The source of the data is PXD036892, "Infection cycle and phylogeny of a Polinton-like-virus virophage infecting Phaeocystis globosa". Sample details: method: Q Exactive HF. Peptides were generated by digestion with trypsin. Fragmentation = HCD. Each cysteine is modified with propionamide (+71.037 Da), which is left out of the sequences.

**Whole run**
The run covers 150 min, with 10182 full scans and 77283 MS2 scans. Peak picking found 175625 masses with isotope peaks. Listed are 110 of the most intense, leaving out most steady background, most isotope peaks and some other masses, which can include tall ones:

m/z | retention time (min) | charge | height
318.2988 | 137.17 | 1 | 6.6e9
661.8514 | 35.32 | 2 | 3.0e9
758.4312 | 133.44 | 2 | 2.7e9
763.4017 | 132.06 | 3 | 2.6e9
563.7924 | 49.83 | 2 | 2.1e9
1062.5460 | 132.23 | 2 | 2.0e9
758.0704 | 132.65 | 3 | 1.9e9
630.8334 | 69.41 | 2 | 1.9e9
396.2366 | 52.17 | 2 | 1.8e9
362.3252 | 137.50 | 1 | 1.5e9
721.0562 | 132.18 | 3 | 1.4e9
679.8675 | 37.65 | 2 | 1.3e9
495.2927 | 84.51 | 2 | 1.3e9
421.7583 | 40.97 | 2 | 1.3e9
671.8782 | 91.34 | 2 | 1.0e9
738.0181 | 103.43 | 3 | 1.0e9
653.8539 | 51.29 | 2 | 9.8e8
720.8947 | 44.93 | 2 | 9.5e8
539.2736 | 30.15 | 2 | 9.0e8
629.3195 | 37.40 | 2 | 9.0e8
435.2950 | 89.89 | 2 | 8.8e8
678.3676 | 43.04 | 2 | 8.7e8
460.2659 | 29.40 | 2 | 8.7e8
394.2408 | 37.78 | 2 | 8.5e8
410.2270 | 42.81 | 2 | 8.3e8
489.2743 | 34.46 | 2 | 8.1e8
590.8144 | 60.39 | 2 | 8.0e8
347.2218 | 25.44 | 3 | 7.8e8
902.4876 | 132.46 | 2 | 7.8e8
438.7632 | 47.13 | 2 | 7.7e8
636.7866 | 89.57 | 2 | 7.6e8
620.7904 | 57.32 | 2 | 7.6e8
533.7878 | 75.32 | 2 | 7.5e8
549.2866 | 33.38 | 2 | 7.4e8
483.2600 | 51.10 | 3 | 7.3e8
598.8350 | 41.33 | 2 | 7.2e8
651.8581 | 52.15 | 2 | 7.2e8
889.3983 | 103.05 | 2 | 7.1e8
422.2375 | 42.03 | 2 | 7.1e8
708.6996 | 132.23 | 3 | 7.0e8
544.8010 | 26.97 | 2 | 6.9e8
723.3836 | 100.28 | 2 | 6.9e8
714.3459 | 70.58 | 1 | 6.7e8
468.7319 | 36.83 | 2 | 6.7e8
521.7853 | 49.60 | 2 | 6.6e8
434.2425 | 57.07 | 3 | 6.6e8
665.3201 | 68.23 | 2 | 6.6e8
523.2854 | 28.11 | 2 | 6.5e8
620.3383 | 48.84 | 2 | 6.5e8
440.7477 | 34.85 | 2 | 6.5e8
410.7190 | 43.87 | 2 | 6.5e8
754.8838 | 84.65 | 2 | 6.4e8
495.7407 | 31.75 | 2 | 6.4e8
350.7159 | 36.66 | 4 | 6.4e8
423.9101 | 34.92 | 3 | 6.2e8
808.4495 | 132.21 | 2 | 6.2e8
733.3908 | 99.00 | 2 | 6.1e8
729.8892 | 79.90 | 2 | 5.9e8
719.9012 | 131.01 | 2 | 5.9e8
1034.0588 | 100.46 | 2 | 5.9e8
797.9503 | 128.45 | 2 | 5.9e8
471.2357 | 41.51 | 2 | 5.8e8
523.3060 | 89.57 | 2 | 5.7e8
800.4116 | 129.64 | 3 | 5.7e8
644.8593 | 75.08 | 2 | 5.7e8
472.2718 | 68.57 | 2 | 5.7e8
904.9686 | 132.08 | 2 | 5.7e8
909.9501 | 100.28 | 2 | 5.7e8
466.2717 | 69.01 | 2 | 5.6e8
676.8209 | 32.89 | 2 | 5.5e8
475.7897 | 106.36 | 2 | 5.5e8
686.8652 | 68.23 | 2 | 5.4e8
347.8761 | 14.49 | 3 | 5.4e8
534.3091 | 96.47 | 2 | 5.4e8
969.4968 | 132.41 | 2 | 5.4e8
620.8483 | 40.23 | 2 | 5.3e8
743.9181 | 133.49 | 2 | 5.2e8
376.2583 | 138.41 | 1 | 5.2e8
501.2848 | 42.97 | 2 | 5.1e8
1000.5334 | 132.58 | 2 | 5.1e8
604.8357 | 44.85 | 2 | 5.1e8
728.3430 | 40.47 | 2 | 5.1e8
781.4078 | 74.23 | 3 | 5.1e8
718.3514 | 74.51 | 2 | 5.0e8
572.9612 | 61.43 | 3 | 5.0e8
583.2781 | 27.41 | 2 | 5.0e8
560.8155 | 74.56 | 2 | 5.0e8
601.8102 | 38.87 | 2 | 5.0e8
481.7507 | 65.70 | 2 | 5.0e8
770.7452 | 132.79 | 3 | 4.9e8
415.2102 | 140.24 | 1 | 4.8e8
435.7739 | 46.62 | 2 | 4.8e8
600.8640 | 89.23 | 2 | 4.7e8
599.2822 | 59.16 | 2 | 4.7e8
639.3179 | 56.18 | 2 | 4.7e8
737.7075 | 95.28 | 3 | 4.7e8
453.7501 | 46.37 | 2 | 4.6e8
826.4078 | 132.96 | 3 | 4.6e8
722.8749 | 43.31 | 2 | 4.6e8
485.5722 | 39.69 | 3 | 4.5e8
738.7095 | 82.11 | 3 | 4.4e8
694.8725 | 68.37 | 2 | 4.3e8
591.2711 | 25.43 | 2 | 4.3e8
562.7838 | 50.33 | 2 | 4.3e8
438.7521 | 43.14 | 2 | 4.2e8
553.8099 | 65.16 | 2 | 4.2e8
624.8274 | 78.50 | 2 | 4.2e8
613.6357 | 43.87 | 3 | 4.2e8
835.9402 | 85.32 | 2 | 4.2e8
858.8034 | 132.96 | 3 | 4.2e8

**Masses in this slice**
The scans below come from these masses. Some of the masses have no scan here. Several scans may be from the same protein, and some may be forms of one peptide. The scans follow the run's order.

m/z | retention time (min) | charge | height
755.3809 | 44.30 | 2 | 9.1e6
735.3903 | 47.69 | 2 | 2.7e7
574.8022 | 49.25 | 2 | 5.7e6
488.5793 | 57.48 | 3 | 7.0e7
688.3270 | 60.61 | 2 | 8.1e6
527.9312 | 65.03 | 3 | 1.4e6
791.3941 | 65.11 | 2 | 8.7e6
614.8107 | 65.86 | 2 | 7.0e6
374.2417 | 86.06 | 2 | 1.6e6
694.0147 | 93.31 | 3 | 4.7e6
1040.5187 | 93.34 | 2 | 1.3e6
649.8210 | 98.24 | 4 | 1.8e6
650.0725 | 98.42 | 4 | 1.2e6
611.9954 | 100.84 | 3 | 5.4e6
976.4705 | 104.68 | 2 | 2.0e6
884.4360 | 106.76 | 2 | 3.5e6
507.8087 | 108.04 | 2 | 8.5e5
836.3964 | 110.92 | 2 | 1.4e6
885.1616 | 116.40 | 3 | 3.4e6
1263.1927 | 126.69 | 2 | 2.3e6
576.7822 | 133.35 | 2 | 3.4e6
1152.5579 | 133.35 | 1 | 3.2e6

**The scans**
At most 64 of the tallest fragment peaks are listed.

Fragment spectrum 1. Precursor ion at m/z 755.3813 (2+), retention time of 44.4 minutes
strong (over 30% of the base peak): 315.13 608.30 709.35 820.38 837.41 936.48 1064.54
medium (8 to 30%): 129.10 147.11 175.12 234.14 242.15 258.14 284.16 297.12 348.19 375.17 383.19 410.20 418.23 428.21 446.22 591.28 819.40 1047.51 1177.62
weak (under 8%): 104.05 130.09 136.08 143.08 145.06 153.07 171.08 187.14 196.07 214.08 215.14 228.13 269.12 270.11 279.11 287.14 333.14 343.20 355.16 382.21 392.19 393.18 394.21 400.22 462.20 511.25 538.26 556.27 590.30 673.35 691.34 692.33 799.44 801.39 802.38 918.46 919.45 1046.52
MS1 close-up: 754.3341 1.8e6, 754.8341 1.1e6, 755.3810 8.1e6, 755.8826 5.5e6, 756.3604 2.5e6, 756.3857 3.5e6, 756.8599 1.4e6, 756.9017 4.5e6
Assignments: y1 (147.11), y2 (234.14), y3 (348.19), y4 (511.25), y5 (608.30), y6 (709.35), y7 (837.41), y8 (936.48), y9 (1064.54), y10 (1177.62), b2 (145.06), b4 (333.14), b5 (446.22), b7 (673.35), y1-H2O (129.10), y1-NH3 (130.09), y5-H2O (590.30), y5-NH3 (591.28), y6-H2O (691.34), y7-H2O (819.40), y7-NH3 (820.38), y7-H2O²⁺ (410.20), y8-H2O (918.46), y8-NH3 (919.45), y9-H2O (1046.52), y9-NH3 (1047.51), b3-H2O (214.08), b4-H2O (315.13), b5-H2O (428.21), b6-H2O (556.27), a5 (418.23), int. TL-CO (187.14), int. TL (215.14), int. QV (228.13), int. LQ (242.15), int. TLQ (343.20), int. PYN (375.17), int. PYNS (462.20), immonium Y (136.08)
Call: GSSTLQVQTPYNSK
Confidence: high
Runners-up: none
From: Uncharacterized protein (PANT1444_LOCUS2312, A0A7S0E0D3, Phaeocystis antarctica)

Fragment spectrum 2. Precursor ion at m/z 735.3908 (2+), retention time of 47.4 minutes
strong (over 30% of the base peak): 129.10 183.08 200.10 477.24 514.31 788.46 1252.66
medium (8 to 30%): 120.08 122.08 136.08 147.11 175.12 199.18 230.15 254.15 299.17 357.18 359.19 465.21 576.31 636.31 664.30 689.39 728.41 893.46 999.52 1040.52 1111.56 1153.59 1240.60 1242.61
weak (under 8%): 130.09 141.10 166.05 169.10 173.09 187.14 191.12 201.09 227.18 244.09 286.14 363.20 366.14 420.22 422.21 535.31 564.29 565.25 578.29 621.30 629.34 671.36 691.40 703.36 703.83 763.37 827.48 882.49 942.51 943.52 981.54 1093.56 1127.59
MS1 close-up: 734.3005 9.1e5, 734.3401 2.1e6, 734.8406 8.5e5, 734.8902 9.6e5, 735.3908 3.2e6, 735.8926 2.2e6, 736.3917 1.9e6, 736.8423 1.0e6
Assignments: y1 (175.12), y3 (363.20), y4 (420.22), y5 (477.24), y6 (576.31), y7 (689.39), y8 (788.46), b8 (893.46)
Call: SEVHEVVLVGGSTR as its M+1 isotope
Confidence: high
Runners-up: none
From: Heat shock protein 70 (PANT1444_LOCUS8562, A0A7S0EIJ5, Phaeocystis antarctica)

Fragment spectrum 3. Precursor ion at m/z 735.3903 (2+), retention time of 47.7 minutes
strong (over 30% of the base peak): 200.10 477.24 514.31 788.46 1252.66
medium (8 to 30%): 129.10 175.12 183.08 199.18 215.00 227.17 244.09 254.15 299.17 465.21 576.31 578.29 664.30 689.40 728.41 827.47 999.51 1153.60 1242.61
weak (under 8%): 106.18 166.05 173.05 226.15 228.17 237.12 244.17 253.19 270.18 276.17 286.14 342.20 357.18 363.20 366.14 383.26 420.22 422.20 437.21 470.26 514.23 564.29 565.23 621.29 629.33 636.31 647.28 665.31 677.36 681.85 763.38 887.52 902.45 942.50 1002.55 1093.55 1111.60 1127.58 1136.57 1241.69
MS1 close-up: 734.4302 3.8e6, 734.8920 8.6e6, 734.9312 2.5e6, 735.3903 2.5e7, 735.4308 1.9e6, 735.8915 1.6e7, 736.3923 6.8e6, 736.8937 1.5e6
Assignments: y1 (175.12), y2 (276.17), y3 (363.20), y4 (420.22), y5 (477.24), y6 (576.31), y7 (689.40), y8 (788.46), y9 (887.52), int. LVG (270.18)
Call: SEVHEVVLVGGSTR as its M+1 isotope
Confidence: high
Runners-up: none
From: Heat shock protein 70 (PANT1444_LOCUS8562, A0A7S0EIJ5, Phaeocystis antarctica)

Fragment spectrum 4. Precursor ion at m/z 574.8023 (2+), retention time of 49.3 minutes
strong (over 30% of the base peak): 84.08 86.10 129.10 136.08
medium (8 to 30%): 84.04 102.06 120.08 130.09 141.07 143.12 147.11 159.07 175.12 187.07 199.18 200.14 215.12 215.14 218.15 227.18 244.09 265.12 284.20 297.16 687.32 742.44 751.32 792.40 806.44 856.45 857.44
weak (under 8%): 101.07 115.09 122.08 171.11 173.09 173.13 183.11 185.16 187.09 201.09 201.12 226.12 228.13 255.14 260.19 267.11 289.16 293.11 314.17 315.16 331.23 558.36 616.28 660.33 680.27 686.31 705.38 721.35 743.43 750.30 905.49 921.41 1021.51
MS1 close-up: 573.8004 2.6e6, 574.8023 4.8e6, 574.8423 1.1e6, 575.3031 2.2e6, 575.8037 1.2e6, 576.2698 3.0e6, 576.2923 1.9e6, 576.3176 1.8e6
Assignments: y1 (147.11), y2 (218.15), y3 (331.23), y5 (558.36), y7 (806.44), b2 (187.07), b3 (244.09), y1-H2O (129.10), y1-NH3 (130.09), y2-H2O (200.14), y2-NH3 (201.12), y7-CH4SO (742.44), b7-H2O (686.31), a2 (159.07), immonium K-NH3 (84.08), immonium L/I (86.10)
Call: ADGVTM(+15.99)LNLAK
Confidence: high
Runners-up: none
From: Uncharacterized protein (PANT1444_LOCUS2312, A0A7S0E0D3, Phaeocystis antarctica)

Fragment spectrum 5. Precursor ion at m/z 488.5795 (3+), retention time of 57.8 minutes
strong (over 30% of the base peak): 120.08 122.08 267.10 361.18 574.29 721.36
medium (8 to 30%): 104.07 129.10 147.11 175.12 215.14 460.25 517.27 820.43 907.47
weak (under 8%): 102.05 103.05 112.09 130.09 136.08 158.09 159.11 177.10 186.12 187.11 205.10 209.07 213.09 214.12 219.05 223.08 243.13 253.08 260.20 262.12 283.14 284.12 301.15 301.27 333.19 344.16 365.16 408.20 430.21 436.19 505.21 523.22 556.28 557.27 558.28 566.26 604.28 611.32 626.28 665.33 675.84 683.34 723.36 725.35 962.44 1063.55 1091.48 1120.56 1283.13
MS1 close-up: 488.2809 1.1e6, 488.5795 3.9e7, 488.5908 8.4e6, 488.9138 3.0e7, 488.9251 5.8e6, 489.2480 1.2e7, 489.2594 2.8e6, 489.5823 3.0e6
Assignments: no ion series assigned
Call: no confident match

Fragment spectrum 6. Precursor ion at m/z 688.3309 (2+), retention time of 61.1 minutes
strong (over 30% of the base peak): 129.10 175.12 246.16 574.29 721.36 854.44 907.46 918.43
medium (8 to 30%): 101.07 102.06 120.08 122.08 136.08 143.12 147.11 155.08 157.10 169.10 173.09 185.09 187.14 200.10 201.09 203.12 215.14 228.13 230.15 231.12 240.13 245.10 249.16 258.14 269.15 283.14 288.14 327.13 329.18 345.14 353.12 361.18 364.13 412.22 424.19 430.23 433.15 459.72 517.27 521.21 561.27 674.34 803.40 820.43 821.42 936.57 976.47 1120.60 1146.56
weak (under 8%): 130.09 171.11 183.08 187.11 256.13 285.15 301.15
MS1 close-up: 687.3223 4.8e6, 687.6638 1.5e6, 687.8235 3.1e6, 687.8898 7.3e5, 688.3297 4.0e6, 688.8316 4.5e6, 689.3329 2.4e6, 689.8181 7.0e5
Assignments: y1 (175.12), y2 (246.16), y3 (361.18), y5 (561.27), y6 (674.34), y8 (918.43), y8²⁺ (459.72), b2 (201.09), b4 (345.14), y8-CH4SO (854.44), b2-H2O (183.08), b4-H2O (327.13), a2 (173.09), int. SGI-H2O (240.13), int. SGI (258.14), immonium E (102.06)
Call: AESGIPM(+15.99)LAEDAR
Confidence: fairly high
Runners-up: none
From: 15-cis-phytoene synthase (PANT1444_LOCUS3861, A0A7S0H9X2, Phaeocystis antarctica)

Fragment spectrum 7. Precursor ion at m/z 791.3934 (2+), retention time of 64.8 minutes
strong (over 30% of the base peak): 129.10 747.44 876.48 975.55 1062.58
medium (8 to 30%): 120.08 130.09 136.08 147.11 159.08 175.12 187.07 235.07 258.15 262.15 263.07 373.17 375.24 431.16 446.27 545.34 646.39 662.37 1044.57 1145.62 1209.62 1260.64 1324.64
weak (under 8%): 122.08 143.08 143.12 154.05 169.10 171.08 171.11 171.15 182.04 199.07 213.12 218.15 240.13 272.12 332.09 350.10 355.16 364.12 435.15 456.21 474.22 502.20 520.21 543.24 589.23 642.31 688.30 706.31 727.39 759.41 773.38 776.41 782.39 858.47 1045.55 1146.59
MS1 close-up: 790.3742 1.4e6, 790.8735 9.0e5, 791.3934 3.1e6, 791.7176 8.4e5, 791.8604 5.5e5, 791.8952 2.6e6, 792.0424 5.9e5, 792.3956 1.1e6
Assignments: y1 (175.12), y2 (262.15), y3 (375.24), y4 (446.27), y5 (545.34), y6 (646.39), y7 (747.44), y8 (876.48), y9 (975.55), y10 (1062.58), y11 (1209.62), y12 (1324.64), b2 (159.08), b3 (258.15), b4 (373.17), b5 (520.21), b7 (706.31), y8-H2O (858.47), y10-H2O (1044.57), y10-NH3 (1045.55), y11-CH4SO (1145.62), y12-CH4SO (1260.64), b3-H2O (240.13), b4-H2O (355.16), b5-CH4SO (456.21), b5-H2O (502.20), b6-H2O (589.23), b7-CH4SO (642.31), b7-H2O (688.30), parent-H2O²⁺ (782.39), int. VA-CO (143.12), int. VA (171.11), int. M(+15.99)S (235.07), int. DM(+15.99) (263.07), int. GVD (272.12), int. DM(+15.99)S-H2O (332.09), int. DM(+15.99)S (350.10)
Call: TGVDM(+15.99)SVETTVALSR
Confidence: high
Runners-up: none
From: 4-hydroxy-tetrahydrodipicolinate synthase (PANT1444_LOCUS12513, A0A7S0ES80, Phaeocystis antarctica)

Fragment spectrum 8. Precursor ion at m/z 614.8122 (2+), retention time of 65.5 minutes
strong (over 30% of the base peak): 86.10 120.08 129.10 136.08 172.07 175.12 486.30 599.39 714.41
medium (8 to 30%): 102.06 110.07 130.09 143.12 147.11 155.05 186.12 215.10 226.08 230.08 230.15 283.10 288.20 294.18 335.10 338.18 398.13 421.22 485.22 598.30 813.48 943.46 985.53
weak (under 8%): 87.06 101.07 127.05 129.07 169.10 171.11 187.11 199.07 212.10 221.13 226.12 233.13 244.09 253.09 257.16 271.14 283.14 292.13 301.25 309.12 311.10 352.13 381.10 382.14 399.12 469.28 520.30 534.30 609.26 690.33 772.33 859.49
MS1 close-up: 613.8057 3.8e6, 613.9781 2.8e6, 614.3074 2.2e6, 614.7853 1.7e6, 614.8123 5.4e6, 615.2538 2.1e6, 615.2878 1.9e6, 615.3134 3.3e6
Assignments: y1 (175.12), y2 (288.20), y4 (486.30), y5 (599.39), y6 (714.41), y7 (813.48), y9 (985.53), b2 (244.09), y4-NH3 (469.28), b2-H2O (226.08), b3-H2O (283.10), b4-H2O (398.13), b4-NH3 (399.12), a1 (102.06), immonium L/I (86.10), immonium N (87.06)
Call: ENGDVDIPTLR
Confidence: high
Runners-up: none
From: 4-hydroxy-tetrahydrodipicolinate synthase (PANT1444_LOCUS12513, A0A7S0ES80, Phaeocystis antarctica)

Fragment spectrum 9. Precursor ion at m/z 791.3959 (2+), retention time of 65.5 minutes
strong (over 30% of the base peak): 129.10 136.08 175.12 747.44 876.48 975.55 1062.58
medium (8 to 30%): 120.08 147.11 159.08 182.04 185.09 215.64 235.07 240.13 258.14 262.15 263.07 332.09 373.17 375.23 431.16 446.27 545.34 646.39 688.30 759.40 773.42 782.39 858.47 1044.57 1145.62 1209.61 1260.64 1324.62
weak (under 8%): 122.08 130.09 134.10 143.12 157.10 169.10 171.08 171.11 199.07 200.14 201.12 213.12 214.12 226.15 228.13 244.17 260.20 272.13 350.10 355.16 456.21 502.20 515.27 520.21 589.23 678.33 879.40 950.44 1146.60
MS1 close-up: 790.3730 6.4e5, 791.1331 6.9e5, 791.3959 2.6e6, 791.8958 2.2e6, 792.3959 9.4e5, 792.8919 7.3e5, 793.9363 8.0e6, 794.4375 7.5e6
The same precursor as scan 7. Recurring here: that scan's y4, y5, y6, y7, y8, y9, y10 and y11.
Assignments: y1 (175.12), y2 (262.15), y3 (375.23), y4 (446.27), y5 (545.34), y6 (646.39), y7 (747.44), y8 (876.48), y9 (975.55), y10 (1062.58), y11 (1209.61), b2 (159.08), b3 (258.14), b4 (373.17), b5 (520.21), y8-H2O (858.47), y10-H2O (1044.57), y11-CH4SO (1145.62), y12-CH4SO (1260.64), b3-H2O (240.13), b4-H2O (355.16), b5-CH4SO (456.21), b5-H2O (502.20), b6-H2O (589.23), b7-H2O (688.30), parent-CH4SO²⁺ (759.40), parent-H2O²⁺ (782.39), int. GV-CO (129.10), int. VA-CO (143.12), int. GV (157.10), int. VA (171.11), int. TV (201.12), int. M(+15.99)S (235.07), int. DM(+15.99) (263.07), int. GVD (272.13), int. DM(+15.99)S-H2O (332.09), int. DM(+15.99)S (350.10)
Call: TGVDM(+15.99)SVETTVALSR
Confidence: high
Runners-up: none
From: 4-hydroxy-tetrahydrodipicolinate synthase (PANT1444_LOCUS12513, A0A7S0ES80, Phaeocystis antarctica)

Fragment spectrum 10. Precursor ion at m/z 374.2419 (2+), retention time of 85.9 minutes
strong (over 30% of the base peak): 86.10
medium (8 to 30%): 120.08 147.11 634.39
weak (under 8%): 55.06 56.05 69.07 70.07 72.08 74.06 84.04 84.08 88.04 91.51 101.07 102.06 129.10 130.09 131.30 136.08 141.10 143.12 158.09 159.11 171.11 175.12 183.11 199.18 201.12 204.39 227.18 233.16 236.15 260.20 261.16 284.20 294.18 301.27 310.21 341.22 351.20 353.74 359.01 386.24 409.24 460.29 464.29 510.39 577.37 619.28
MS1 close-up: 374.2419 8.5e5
Assignments: y1 (147.11), y2 (294.18), y3 (351.20), y4 (464.29), y5 (577.37), y6 (634.39), b2 (171.11), b3 (284.20), y1-H2O (129.10), y1-NH3 (130.09), a2 (143.12), int. LL-CO (199.18), int. LL (227.18), immonium K-NH3 (84.08), immonium L/I (86.10), immonium F (120.08)
Call: IGLLGFK
Confidence: high
Runners-up: none
From: AN1-type domain-containing protein (PANT1444_LOCUS6295, A0A7S0EB71, Phaeocystis antarctica)

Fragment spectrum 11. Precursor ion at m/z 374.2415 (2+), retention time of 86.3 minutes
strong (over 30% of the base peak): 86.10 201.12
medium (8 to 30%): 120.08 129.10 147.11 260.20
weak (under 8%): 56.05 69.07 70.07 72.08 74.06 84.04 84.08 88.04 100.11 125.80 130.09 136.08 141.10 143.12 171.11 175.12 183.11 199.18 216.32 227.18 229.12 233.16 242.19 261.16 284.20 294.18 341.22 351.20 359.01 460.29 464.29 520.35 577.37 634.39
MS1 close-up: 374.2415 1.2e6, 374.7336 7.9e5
The same precursor as scan 10 and at about the same time. Recurring here: that scan's b2, b3, y1, y2, y3, y4, y5 and y6.
Assignments: y1 (147.11), y2 (294.18), y3 (351.20), y4 (464.29), y5 (577.37), y6 (634.39), b2 (171.11), b3 (284.20), y1-H2O (129.10), y1-NH3 (130.09), a2 (143.12), int. LL-CO (199.18), int. LL (227.18), int. GLLG (341.22), immonium K-NH3 (84.08), immonium L/I (86.10), immonium F (120.08)
Call: IGLLGFK
Confidence: high
Runners-up: none
From: AN1-type domain-containing protein (PANT1444_LOCUS6295, A0A7S0EB71, Phaeocystis antarctica)

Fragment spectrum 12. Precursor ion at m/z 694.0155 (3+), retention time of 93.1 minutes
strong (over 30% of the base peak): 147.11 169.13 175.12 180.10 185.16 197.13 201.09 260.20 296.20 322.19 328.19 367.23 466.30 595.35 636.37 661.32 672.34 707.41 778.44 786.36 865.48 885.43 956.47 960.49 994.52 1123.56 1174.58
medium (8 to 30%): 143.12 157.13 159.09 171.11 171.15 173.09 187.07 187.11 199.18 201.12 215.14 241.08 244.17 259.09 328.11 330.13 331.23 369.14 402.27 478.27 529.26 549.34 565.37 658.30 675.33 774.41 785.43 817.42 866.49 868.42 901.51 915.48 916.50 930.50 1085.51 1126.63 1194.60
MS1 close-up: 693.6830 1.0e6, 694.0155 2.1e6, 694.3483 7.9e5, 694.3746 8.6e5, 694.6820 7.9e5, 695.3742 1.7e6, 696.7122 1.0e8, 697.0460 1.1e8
Assignments: y1 (147.11), y2 (260.20), y3 (331.23), y4 (402.27), y5 (549.34), y6 (636.37), y7 (707.41), y8 (778.44), y9 (865.48), y10 (994.52), y11 (1123.56), y12 (1194.60), b5 (529.26), b6 (658.30), b7 (786.36), b8 (885.43), b9 (956.47), b10 (1085.51), int. AEE (330.13)
Call: KAAEEEQVAEESAASFAALK as its M+1 isotope
Confidence: high
Runners-up: none
From: Uncharacterized protein (PANT1444_LOCUS2312, A0A7S0E0D3, Phaeocystis antarctica)

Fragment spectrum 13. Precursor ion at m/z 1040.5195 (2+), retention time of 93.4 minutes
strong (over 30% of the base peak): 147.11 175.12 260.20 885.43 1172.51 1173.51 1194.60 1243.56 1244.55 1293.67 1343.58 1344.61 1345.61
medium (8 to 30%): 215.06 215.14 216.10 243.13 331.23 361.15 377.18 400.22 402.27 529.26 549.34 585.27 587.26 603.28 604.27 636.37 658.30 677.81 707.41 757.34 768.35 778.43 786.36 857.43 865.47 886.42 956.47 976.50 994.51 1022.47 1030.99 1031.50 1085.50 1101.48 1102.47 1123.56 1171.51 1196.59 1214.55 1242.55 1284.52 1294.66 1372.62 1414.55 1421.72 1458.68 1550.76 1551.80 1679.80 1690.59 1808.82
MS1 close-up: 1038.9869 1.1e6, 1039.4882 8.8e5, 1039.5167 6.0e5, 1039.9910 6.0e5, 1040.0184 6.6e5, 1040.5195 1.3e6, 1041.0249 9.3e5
Assignments: y1 (147.11), y2 (260.20), y3 (331.23), y4 (402.27), y5 (549.34), y6 (636.37), y7 (707.41), y8 (778.43), y9 (865.47), y10 (994.51), y11 (1123.56), y12 (1194.60), y13 (1293.67), y14 (1421.72), y15 (1550.76), y16 (1679.80), b4 (400.22), b5 (529.26), b6 (658.30), b7 (786.36), b8 (885.43), b9 (956.47), b10 (1085.50), b11 (1214.55), b13 (1372.62), y10-H2O (976.50), b7-H2O (768.35), b13-H2O²⁺ (677.81), b15-NH3²⁺ (757.34), a8 (857.43), parent-H2O²⁺ (1030.99), parent-NH3²⁺ (1031.50), int. AASF (377.18)
Call: KAAEEEQVAEESAASFAALK as its M+1 isotope
Confidence: high
Runners-up: none
From: Uncharacterized protein (PANT1444_LOCUS2312, A0A7S0E0D3, Phaeocystis antarctica)

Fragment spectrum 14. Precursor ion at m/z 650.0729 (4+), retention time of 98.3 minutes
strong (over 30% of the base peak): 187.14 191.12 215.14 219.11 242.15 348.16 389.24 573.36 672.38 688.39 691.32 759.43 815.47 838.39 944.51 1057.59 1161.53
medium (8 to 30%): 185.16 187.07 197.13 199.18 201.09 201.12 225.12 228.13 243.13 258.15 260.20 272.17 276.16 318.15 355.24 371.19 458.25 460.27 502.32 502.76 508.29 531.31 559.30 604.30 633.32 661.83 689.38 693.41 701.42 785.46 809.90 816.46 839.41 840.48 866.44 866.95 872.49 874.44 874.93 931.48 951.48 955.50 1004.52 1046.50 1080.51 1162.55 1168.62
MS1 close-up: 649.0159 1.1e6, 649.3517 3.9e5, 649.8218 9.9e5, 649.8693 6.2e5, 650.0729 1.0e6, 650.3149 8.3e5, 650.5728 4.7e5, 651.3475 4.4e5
Assignments: y2 (276.16), y3 (389.24), y4 (502.32), y5 (573.36), y6 (688.39), y7 (759.43), y9 (931.48), y10 (1046.50), y11 (1161.53), b11 (1004.52), b11²⁺ (502.76), b12²⁺ (559.30), y2-H2O (258.15), int. GAL (242.15), int. LM(+15.99)G (318.15), int. ADAI (371.19)
Call: KKAEASGGFGALM(+15.99)GIDDGDADAILEK as its M+2 isotope
Confidence: high
Runners-up: none
From: Uncharacterized protein (PANT1444_LOCUS2312, A0A7S0E0D3, Phaeocystis antarctica)

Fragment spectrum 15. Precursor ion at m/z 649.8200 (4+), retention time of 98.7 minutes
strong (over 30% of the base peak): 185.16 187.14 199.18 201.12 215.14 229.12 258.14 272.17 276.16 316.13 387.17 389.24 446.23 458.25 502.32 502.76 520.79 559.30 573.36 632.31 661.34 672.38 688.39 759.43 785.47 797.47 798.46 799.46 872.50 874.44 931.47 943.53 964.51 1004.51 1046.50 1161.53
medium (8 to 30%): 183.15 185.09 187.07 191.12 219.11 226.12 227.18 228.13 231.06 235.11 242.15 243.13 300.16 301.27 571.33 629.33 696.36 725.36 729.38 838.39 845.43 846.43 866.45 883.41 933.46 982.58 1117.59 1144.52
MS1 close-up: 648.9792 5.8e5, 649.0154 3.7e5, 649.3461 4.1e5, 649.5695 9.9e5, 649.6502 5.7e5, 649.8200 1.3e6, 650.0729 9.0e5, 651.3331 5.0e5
Assignments: y2 (276.16), y3 (389.24), y4 (502.32), y5 (573.36), y6 (688.39), y7 (759.43), y8 (874.44), y9 (931.47), y10 (1046.50), y11 (1161.53), b8 (729.38), b10 (933.46), b11 (1004.51), b11²⁺ (502.76), b12 (1117.59), b12²⁺ (559.30), b14²⁺ (661.34), y2-H2O (258.14), int. GAL (242.15), int. DAI (300.16)
Call: KKAEASGGFGALM(+15.99)GIDDGDADAILEK as its M+1 isotope
Confidence: high
Runners-up: none
From: Uncharacterized protein (PANT1444_LOCUS2312, A0A7S0E0D3, Phaeocystis antarctica)

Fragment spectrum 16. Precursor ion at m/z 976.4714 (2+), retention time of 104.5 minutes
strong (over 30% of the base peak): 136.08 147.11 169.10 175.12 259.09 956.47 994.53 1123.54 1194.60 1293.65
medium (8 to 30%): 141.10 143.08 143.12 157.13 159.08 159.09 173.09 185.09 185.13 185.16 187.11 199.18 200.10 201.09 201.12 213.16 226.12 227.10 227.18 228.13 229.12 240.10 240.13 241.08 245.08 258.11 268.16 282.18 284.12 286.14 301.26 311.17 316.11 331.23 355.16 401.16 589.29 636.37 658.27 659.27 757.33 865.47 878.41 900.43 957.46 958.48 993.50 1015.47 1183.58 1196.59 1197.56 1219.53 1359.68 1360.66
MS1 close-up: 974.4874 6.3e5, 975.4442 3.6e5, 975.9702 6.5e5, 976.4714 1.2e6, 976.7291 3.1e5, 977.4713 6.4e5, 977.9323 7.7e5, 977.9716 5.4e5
Assignments: y1 (147.11), y3 (331.23), y6 (636.37), y9 (865.47), y10 (994.53), y11 (1123.54), y12 (1194.60), y13 (1293.65), b2 (143.08), b4 (401.16), b6 (658.27), b7 (757.33), y12-NH3²⁺ (589.29), b6 isotope (659.27)
Call: AAEEEQVAEESAASFAALK as its M+1 isotope
Confidence: high
Runners-up: none
From: Uncharacterized protein (PANT1444_LOCUS2312, A0A7S0E0D3, Phaeocystis antarctica)

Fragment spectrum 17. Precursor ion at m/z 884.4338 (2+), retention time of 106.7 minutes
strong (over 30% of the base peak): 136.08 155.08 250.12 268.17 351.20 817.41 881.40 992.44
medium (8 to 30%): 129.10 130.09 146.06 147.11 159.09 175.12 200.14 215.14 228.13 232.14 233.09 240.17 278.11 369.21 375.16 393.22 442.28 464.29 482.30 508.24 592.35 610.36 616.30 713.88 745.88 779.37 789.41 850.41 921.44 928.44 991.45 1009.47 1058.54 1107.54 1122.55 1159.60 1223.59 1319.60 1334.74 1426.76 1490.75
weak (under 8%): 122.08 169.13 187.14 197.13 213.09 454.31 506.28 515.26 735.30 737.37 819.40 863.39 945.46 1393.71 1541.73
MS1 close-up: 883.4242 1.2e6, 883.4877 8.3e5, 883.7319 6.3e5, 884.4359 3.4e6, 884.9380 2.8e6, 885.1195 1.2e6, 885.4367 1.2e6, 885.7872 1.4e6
Assignments: no ion series assigned
Call: no confident match

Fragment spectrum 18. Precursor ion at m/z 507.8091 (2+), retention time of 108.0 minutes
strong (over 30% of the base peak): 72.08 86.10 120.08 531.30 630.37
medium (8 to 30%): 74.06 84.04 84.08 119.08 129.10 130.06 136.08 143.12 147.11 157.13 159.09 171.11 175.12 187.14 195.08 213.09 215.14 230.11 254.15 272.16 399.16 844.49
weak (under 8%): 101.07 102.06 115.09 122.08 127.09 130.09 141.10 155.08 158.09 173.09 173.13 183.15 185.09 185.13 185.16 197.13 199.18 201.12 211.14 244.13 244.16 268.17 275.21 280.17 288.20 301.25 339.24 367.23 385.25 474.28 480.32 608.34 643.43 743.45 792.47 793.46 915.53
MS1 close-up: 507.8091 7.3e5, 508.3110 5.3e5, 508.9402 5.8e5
Assignments: y1 (175.12), y2 (288.20), y3 (474.28), y4 (531.30), y5 (630.37), y6 (743.45), y7 (844.49), y8 (915.53), b2 (171.11), b3 (272.16), b4 (385.25), y1-NH3 (158.09), b3-H2O (254.15), b4-H2O (367.23), a2 (143.12), a3 (244.16), int. AT-H2O (155.08), int. AT (173.09), int. TL-CO (187.14), int. TL-H2O (197.13), int. TL (215.14), immonium V (72.08), immonium T (74.06), immonium L/I (86.10), immonium W (159.09)
Call: VATLVGWLR
Confidence: high
Runners-up: none
From: Small-subunit processome Utp12 domain-containing protein (PANT1444_LOCUS10133, A0A7S0EMZ1, Phaeocystis antarctica)

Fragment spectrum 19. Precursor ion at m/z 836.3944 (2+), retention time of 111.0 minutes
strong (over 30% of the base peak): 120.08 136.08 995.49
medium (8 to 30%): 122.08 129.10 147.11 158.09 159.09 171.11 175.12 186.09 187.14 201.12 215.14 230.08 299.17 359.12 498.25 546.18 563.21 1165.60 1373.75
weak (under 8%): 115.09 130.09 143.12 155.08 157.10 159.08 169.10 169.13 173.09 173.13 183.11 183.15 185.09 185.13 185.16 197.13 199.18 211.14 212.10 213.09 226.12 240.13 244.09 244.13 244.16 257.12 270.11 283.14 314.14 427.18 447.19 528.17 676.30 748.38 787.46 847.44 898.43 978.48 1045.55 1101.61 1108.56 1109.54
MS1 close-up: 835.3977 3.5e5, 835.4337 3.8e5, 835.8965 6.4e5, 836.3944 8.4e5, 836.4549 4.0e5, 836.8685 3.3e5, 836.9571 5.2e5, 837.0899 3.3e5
Assignments: y1 (175.12), y8 (898.43), y9 (995.49), y9²⁺ (498.25), y10 (1108.56), y11 (1165.60), b2 (230.08), b3 (359.12), b5 (563.21), b6 (676.30), y1-NH3 (158.09), y9-NH3 (978.48), b5-NH3 (546.18), int. GI-CO (143.12), int. PS-CO (157.10), int. AS (159.08), int. GI (171.11), int. IP-CO (183.15), int. PS (185.09), int. IP (211.14), int. NE (244.09), immonium F (120.08), immonium Y (136.08)
Call: DNEFGIPPSFYAASR as its M+1 isotope
Confidence: high
Runners-up: none
From: Uncharacterized protein (PANT1444_LOCUS2312, A0A7S0E0D3, Phaeocystis antarctica)

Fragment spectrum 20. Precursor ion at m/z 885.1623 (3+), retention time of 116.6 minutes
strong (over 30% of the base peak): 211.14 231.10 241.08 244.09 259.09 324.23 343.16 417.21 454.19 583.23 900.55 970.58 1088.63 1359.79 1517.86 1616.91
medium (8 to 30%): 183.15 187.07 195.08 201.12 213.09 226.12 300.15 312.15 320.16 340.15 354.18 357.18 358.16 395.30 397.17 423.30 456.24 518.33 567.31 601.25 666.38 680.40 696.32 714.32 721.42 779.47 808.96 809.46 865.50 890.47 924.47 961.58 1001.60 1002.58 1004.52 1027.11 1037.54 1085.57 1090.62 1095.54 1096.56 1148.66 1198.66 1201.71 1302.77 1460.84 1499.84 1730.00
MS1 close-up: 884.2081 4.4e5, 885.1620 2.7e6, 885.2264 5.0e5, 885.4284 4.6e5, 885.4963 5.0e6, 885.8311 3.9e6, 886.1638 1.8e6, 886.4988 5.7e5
Assignments: no ion series assigned
Call: no reliable match

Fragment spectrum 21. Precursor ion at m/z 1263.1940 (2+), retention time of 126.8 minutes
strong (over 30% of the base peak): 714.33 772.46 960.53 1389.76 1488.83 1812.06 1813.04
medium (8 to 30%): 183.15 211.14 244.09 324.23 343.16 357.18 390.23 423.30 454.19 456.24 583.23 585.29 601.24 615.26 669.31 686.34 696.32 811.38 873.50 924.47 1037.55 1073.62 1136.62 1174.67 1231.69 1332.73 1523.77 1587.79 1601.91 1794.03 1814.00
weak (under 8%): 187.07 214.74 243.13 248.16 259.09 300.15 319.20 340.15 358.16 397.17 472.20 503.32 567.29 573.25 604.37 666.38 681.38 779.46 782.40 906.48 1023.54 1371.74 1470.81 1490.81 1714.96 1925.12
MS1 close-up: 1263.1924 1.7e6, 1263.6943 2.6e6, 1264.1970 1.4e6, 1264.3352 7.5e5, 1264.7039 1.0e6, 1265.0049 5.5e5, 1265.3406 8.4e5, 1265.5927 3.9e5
Assignments: no ion series assigned
Call: none found

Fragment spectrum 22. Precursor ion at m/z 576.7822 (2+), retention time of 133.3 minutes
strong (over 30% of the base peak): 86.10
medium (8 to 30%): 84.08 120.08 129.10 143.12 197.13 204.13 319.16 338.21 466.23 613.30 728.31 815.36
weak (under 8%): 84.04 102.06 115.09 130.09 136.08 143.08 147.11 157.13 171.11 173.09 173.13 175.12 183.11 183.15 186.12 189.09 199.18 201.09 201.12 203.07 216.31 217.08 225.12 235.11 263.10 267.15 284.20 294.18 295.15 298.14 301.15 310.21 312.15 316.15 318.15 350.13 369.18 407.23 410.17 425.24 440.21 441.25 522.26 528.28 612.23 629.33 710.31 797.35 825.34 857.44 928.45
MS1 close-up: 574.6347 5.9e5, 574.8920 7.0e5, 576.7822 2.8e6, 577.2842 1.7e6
Assignments: y1 (147.11), y2 (204.13), y3 (319.16), y4 (466.23), y5 (613.30), y7 (815.36), y8 (928.45), b2 (225.12), b3 (338.21), b4 (425.24), y1-H2O (129.10), y1-NH3 (130.09), y2-H2O (186.12), y3-H2O (301.15), y6-H2O (710.31), y7-H2O (797.35), b4-H2O (407.23), b5-H2O (522.26), a1 (84.04), a2 (197.13), a3 (310.21), int. LS-CO (173.13), int. LS-H2O (183.11), int. LS (201.12), int. SD (203.07), int. DF-CO (235.11), int. DF (263.10), int. FF-CO (267.15), int. FF (295.15), int. LSD-H2O (298.14), int. LSD (316.15), int. SDF (350.13), int. DFF (410.17), immonium K-NH3 (84.08), immonium L/I (86.10), immonium F (120.08)
Call: (-17.03)-QLLSDFFDGK
Confidence: high
Runners-up: none
From: Heat shock protein 70 (PANT1444_LOCUS8562, A0A7S0EIJ5, Phaeocystis antarctica)

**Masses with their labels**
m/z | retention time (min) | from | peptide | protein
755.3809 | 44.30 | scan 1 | GSSTLQVQTPYNSK | Uncharacterized protein (A0A7S0E0D3)
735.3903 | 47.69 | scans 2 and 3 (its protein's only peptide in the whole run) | SEVHEVVLVGGSTR as its M+1 isotope | Heat shock protein 70 (A0A7S0EIJ5) (rests on one peptide)
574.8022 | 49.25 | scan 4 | ADGVTM(+15.99)LNLAK | Uncharacterized protein (A0A7S0E0D3)
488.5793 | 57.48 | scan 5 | unassigned | -
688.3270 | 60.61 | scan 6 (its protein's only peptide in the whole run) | AESGIPM(+15.99)LAEDAR | 15-cis-phytoene synthase (A0A7S0H9X2) (rests on one peptide)
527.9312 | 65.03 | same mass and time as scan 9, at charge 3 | TGVDM(+15.99)SVETTVALSR | 4-hydroxy-tetrahydrodipicolinate synthase (A0A7S0ES80)
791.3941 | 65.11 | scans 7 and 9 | TGVDM(+15.99)SVETTVALSR | 4-hydroxy-tetrahydrodipicolinate synthase (A0A7S0ES80)
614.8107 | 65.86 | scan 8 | ENGDVDIPTLR | 4-hydroxy-tetrahydrodipicolinate synthase (A0A7S0ES80)
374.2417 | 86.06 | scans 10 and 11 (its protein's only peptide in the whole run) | IGLLGFK | AN1-type domain-containing protein (A0A7S0EB71) (rests on one peptide)
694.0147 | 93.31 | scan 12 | KAAEEEQVAEESAASFAALK as its M+1 isotope | Uncharacterized protein (A0A7S0E0D3)
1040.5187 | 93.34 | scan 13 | KAAEEEQVAEESAASFAALK as its M+1 isotope | Uncharacterized protein (A0A7S0E0D3)
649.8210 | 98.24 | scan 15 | KKAEASGGFGALM(+15.99)GIDDGDADAILEK as its M+1 isotope | Uncharacterized protein (A0A7S0E0D3)
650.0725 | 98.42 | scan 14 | KKAEASGGFGALM(+15.99)GIDDGDADAILEK as its M+2 isotope | Uncharacterized protein (A0A7S0E0D3)
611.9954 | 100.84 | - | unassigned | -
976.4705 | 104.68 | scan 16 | AAEEEQVAEESAASFAALK as its M+1 isotope | Uncharacterized protein (A0A7S0E0D3)
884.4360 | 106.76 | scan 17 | unassigned | -
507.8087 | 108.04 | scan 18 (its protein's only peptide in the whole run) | VATLVGWLR | Small-subunit processome Utp12 domain-containing protein (A0A7S0EMZ1) (rests on one peptide)
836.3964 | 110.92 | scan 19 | DNEFGIPPSFYAASR as its M+1 isotope | Uncharacterized protein (A0A7S0E0D3)
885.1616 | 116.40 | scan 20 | unassigned | -
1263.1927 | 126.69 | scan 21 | unassigned | -
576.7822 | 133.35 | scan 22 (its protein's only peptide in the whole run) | (-17.03)-QLLSDFFDGK | Heat shock protein 70 (A0A7S0EIJ5) (rests on one peptide)
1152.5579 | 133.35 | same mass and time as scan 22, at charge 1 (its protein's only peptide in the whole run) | (-17.03)-QLLSDFFDGK | Heat shock protein 70 (A0A7S0EIJ5) (rests on one peptide)

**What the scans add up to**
- Scans 1, 4, 12, 13, 14, 15, 16 and 19: 6 peptides of Uncharacterized protein (PANT1444_LOCUS2312, A0A7S0E0D3, Phaeocystis antarctica). These scans cover residues 231-270, 375-400 and 412-431 of its 477 residues.
- Scans 2, 3 and 22: 2 peptides of Heat shock protein 70 (PANT1444_LOCUS8562, A0A7S0EIJ5, Phaeocystis antarctica). These scans cover residues 113-126 and 132-141 of its 161 residues.
- Scans 7, 8 and 9: 2 peptides of 4-hydroxy-tetrahydrodipicolinate synthase (PANT1444_LOCUS12513, A0A7S0ES80, Phaeocystis antarctica). These scans cover residues 65-75 and 189-203 of its 281 residues.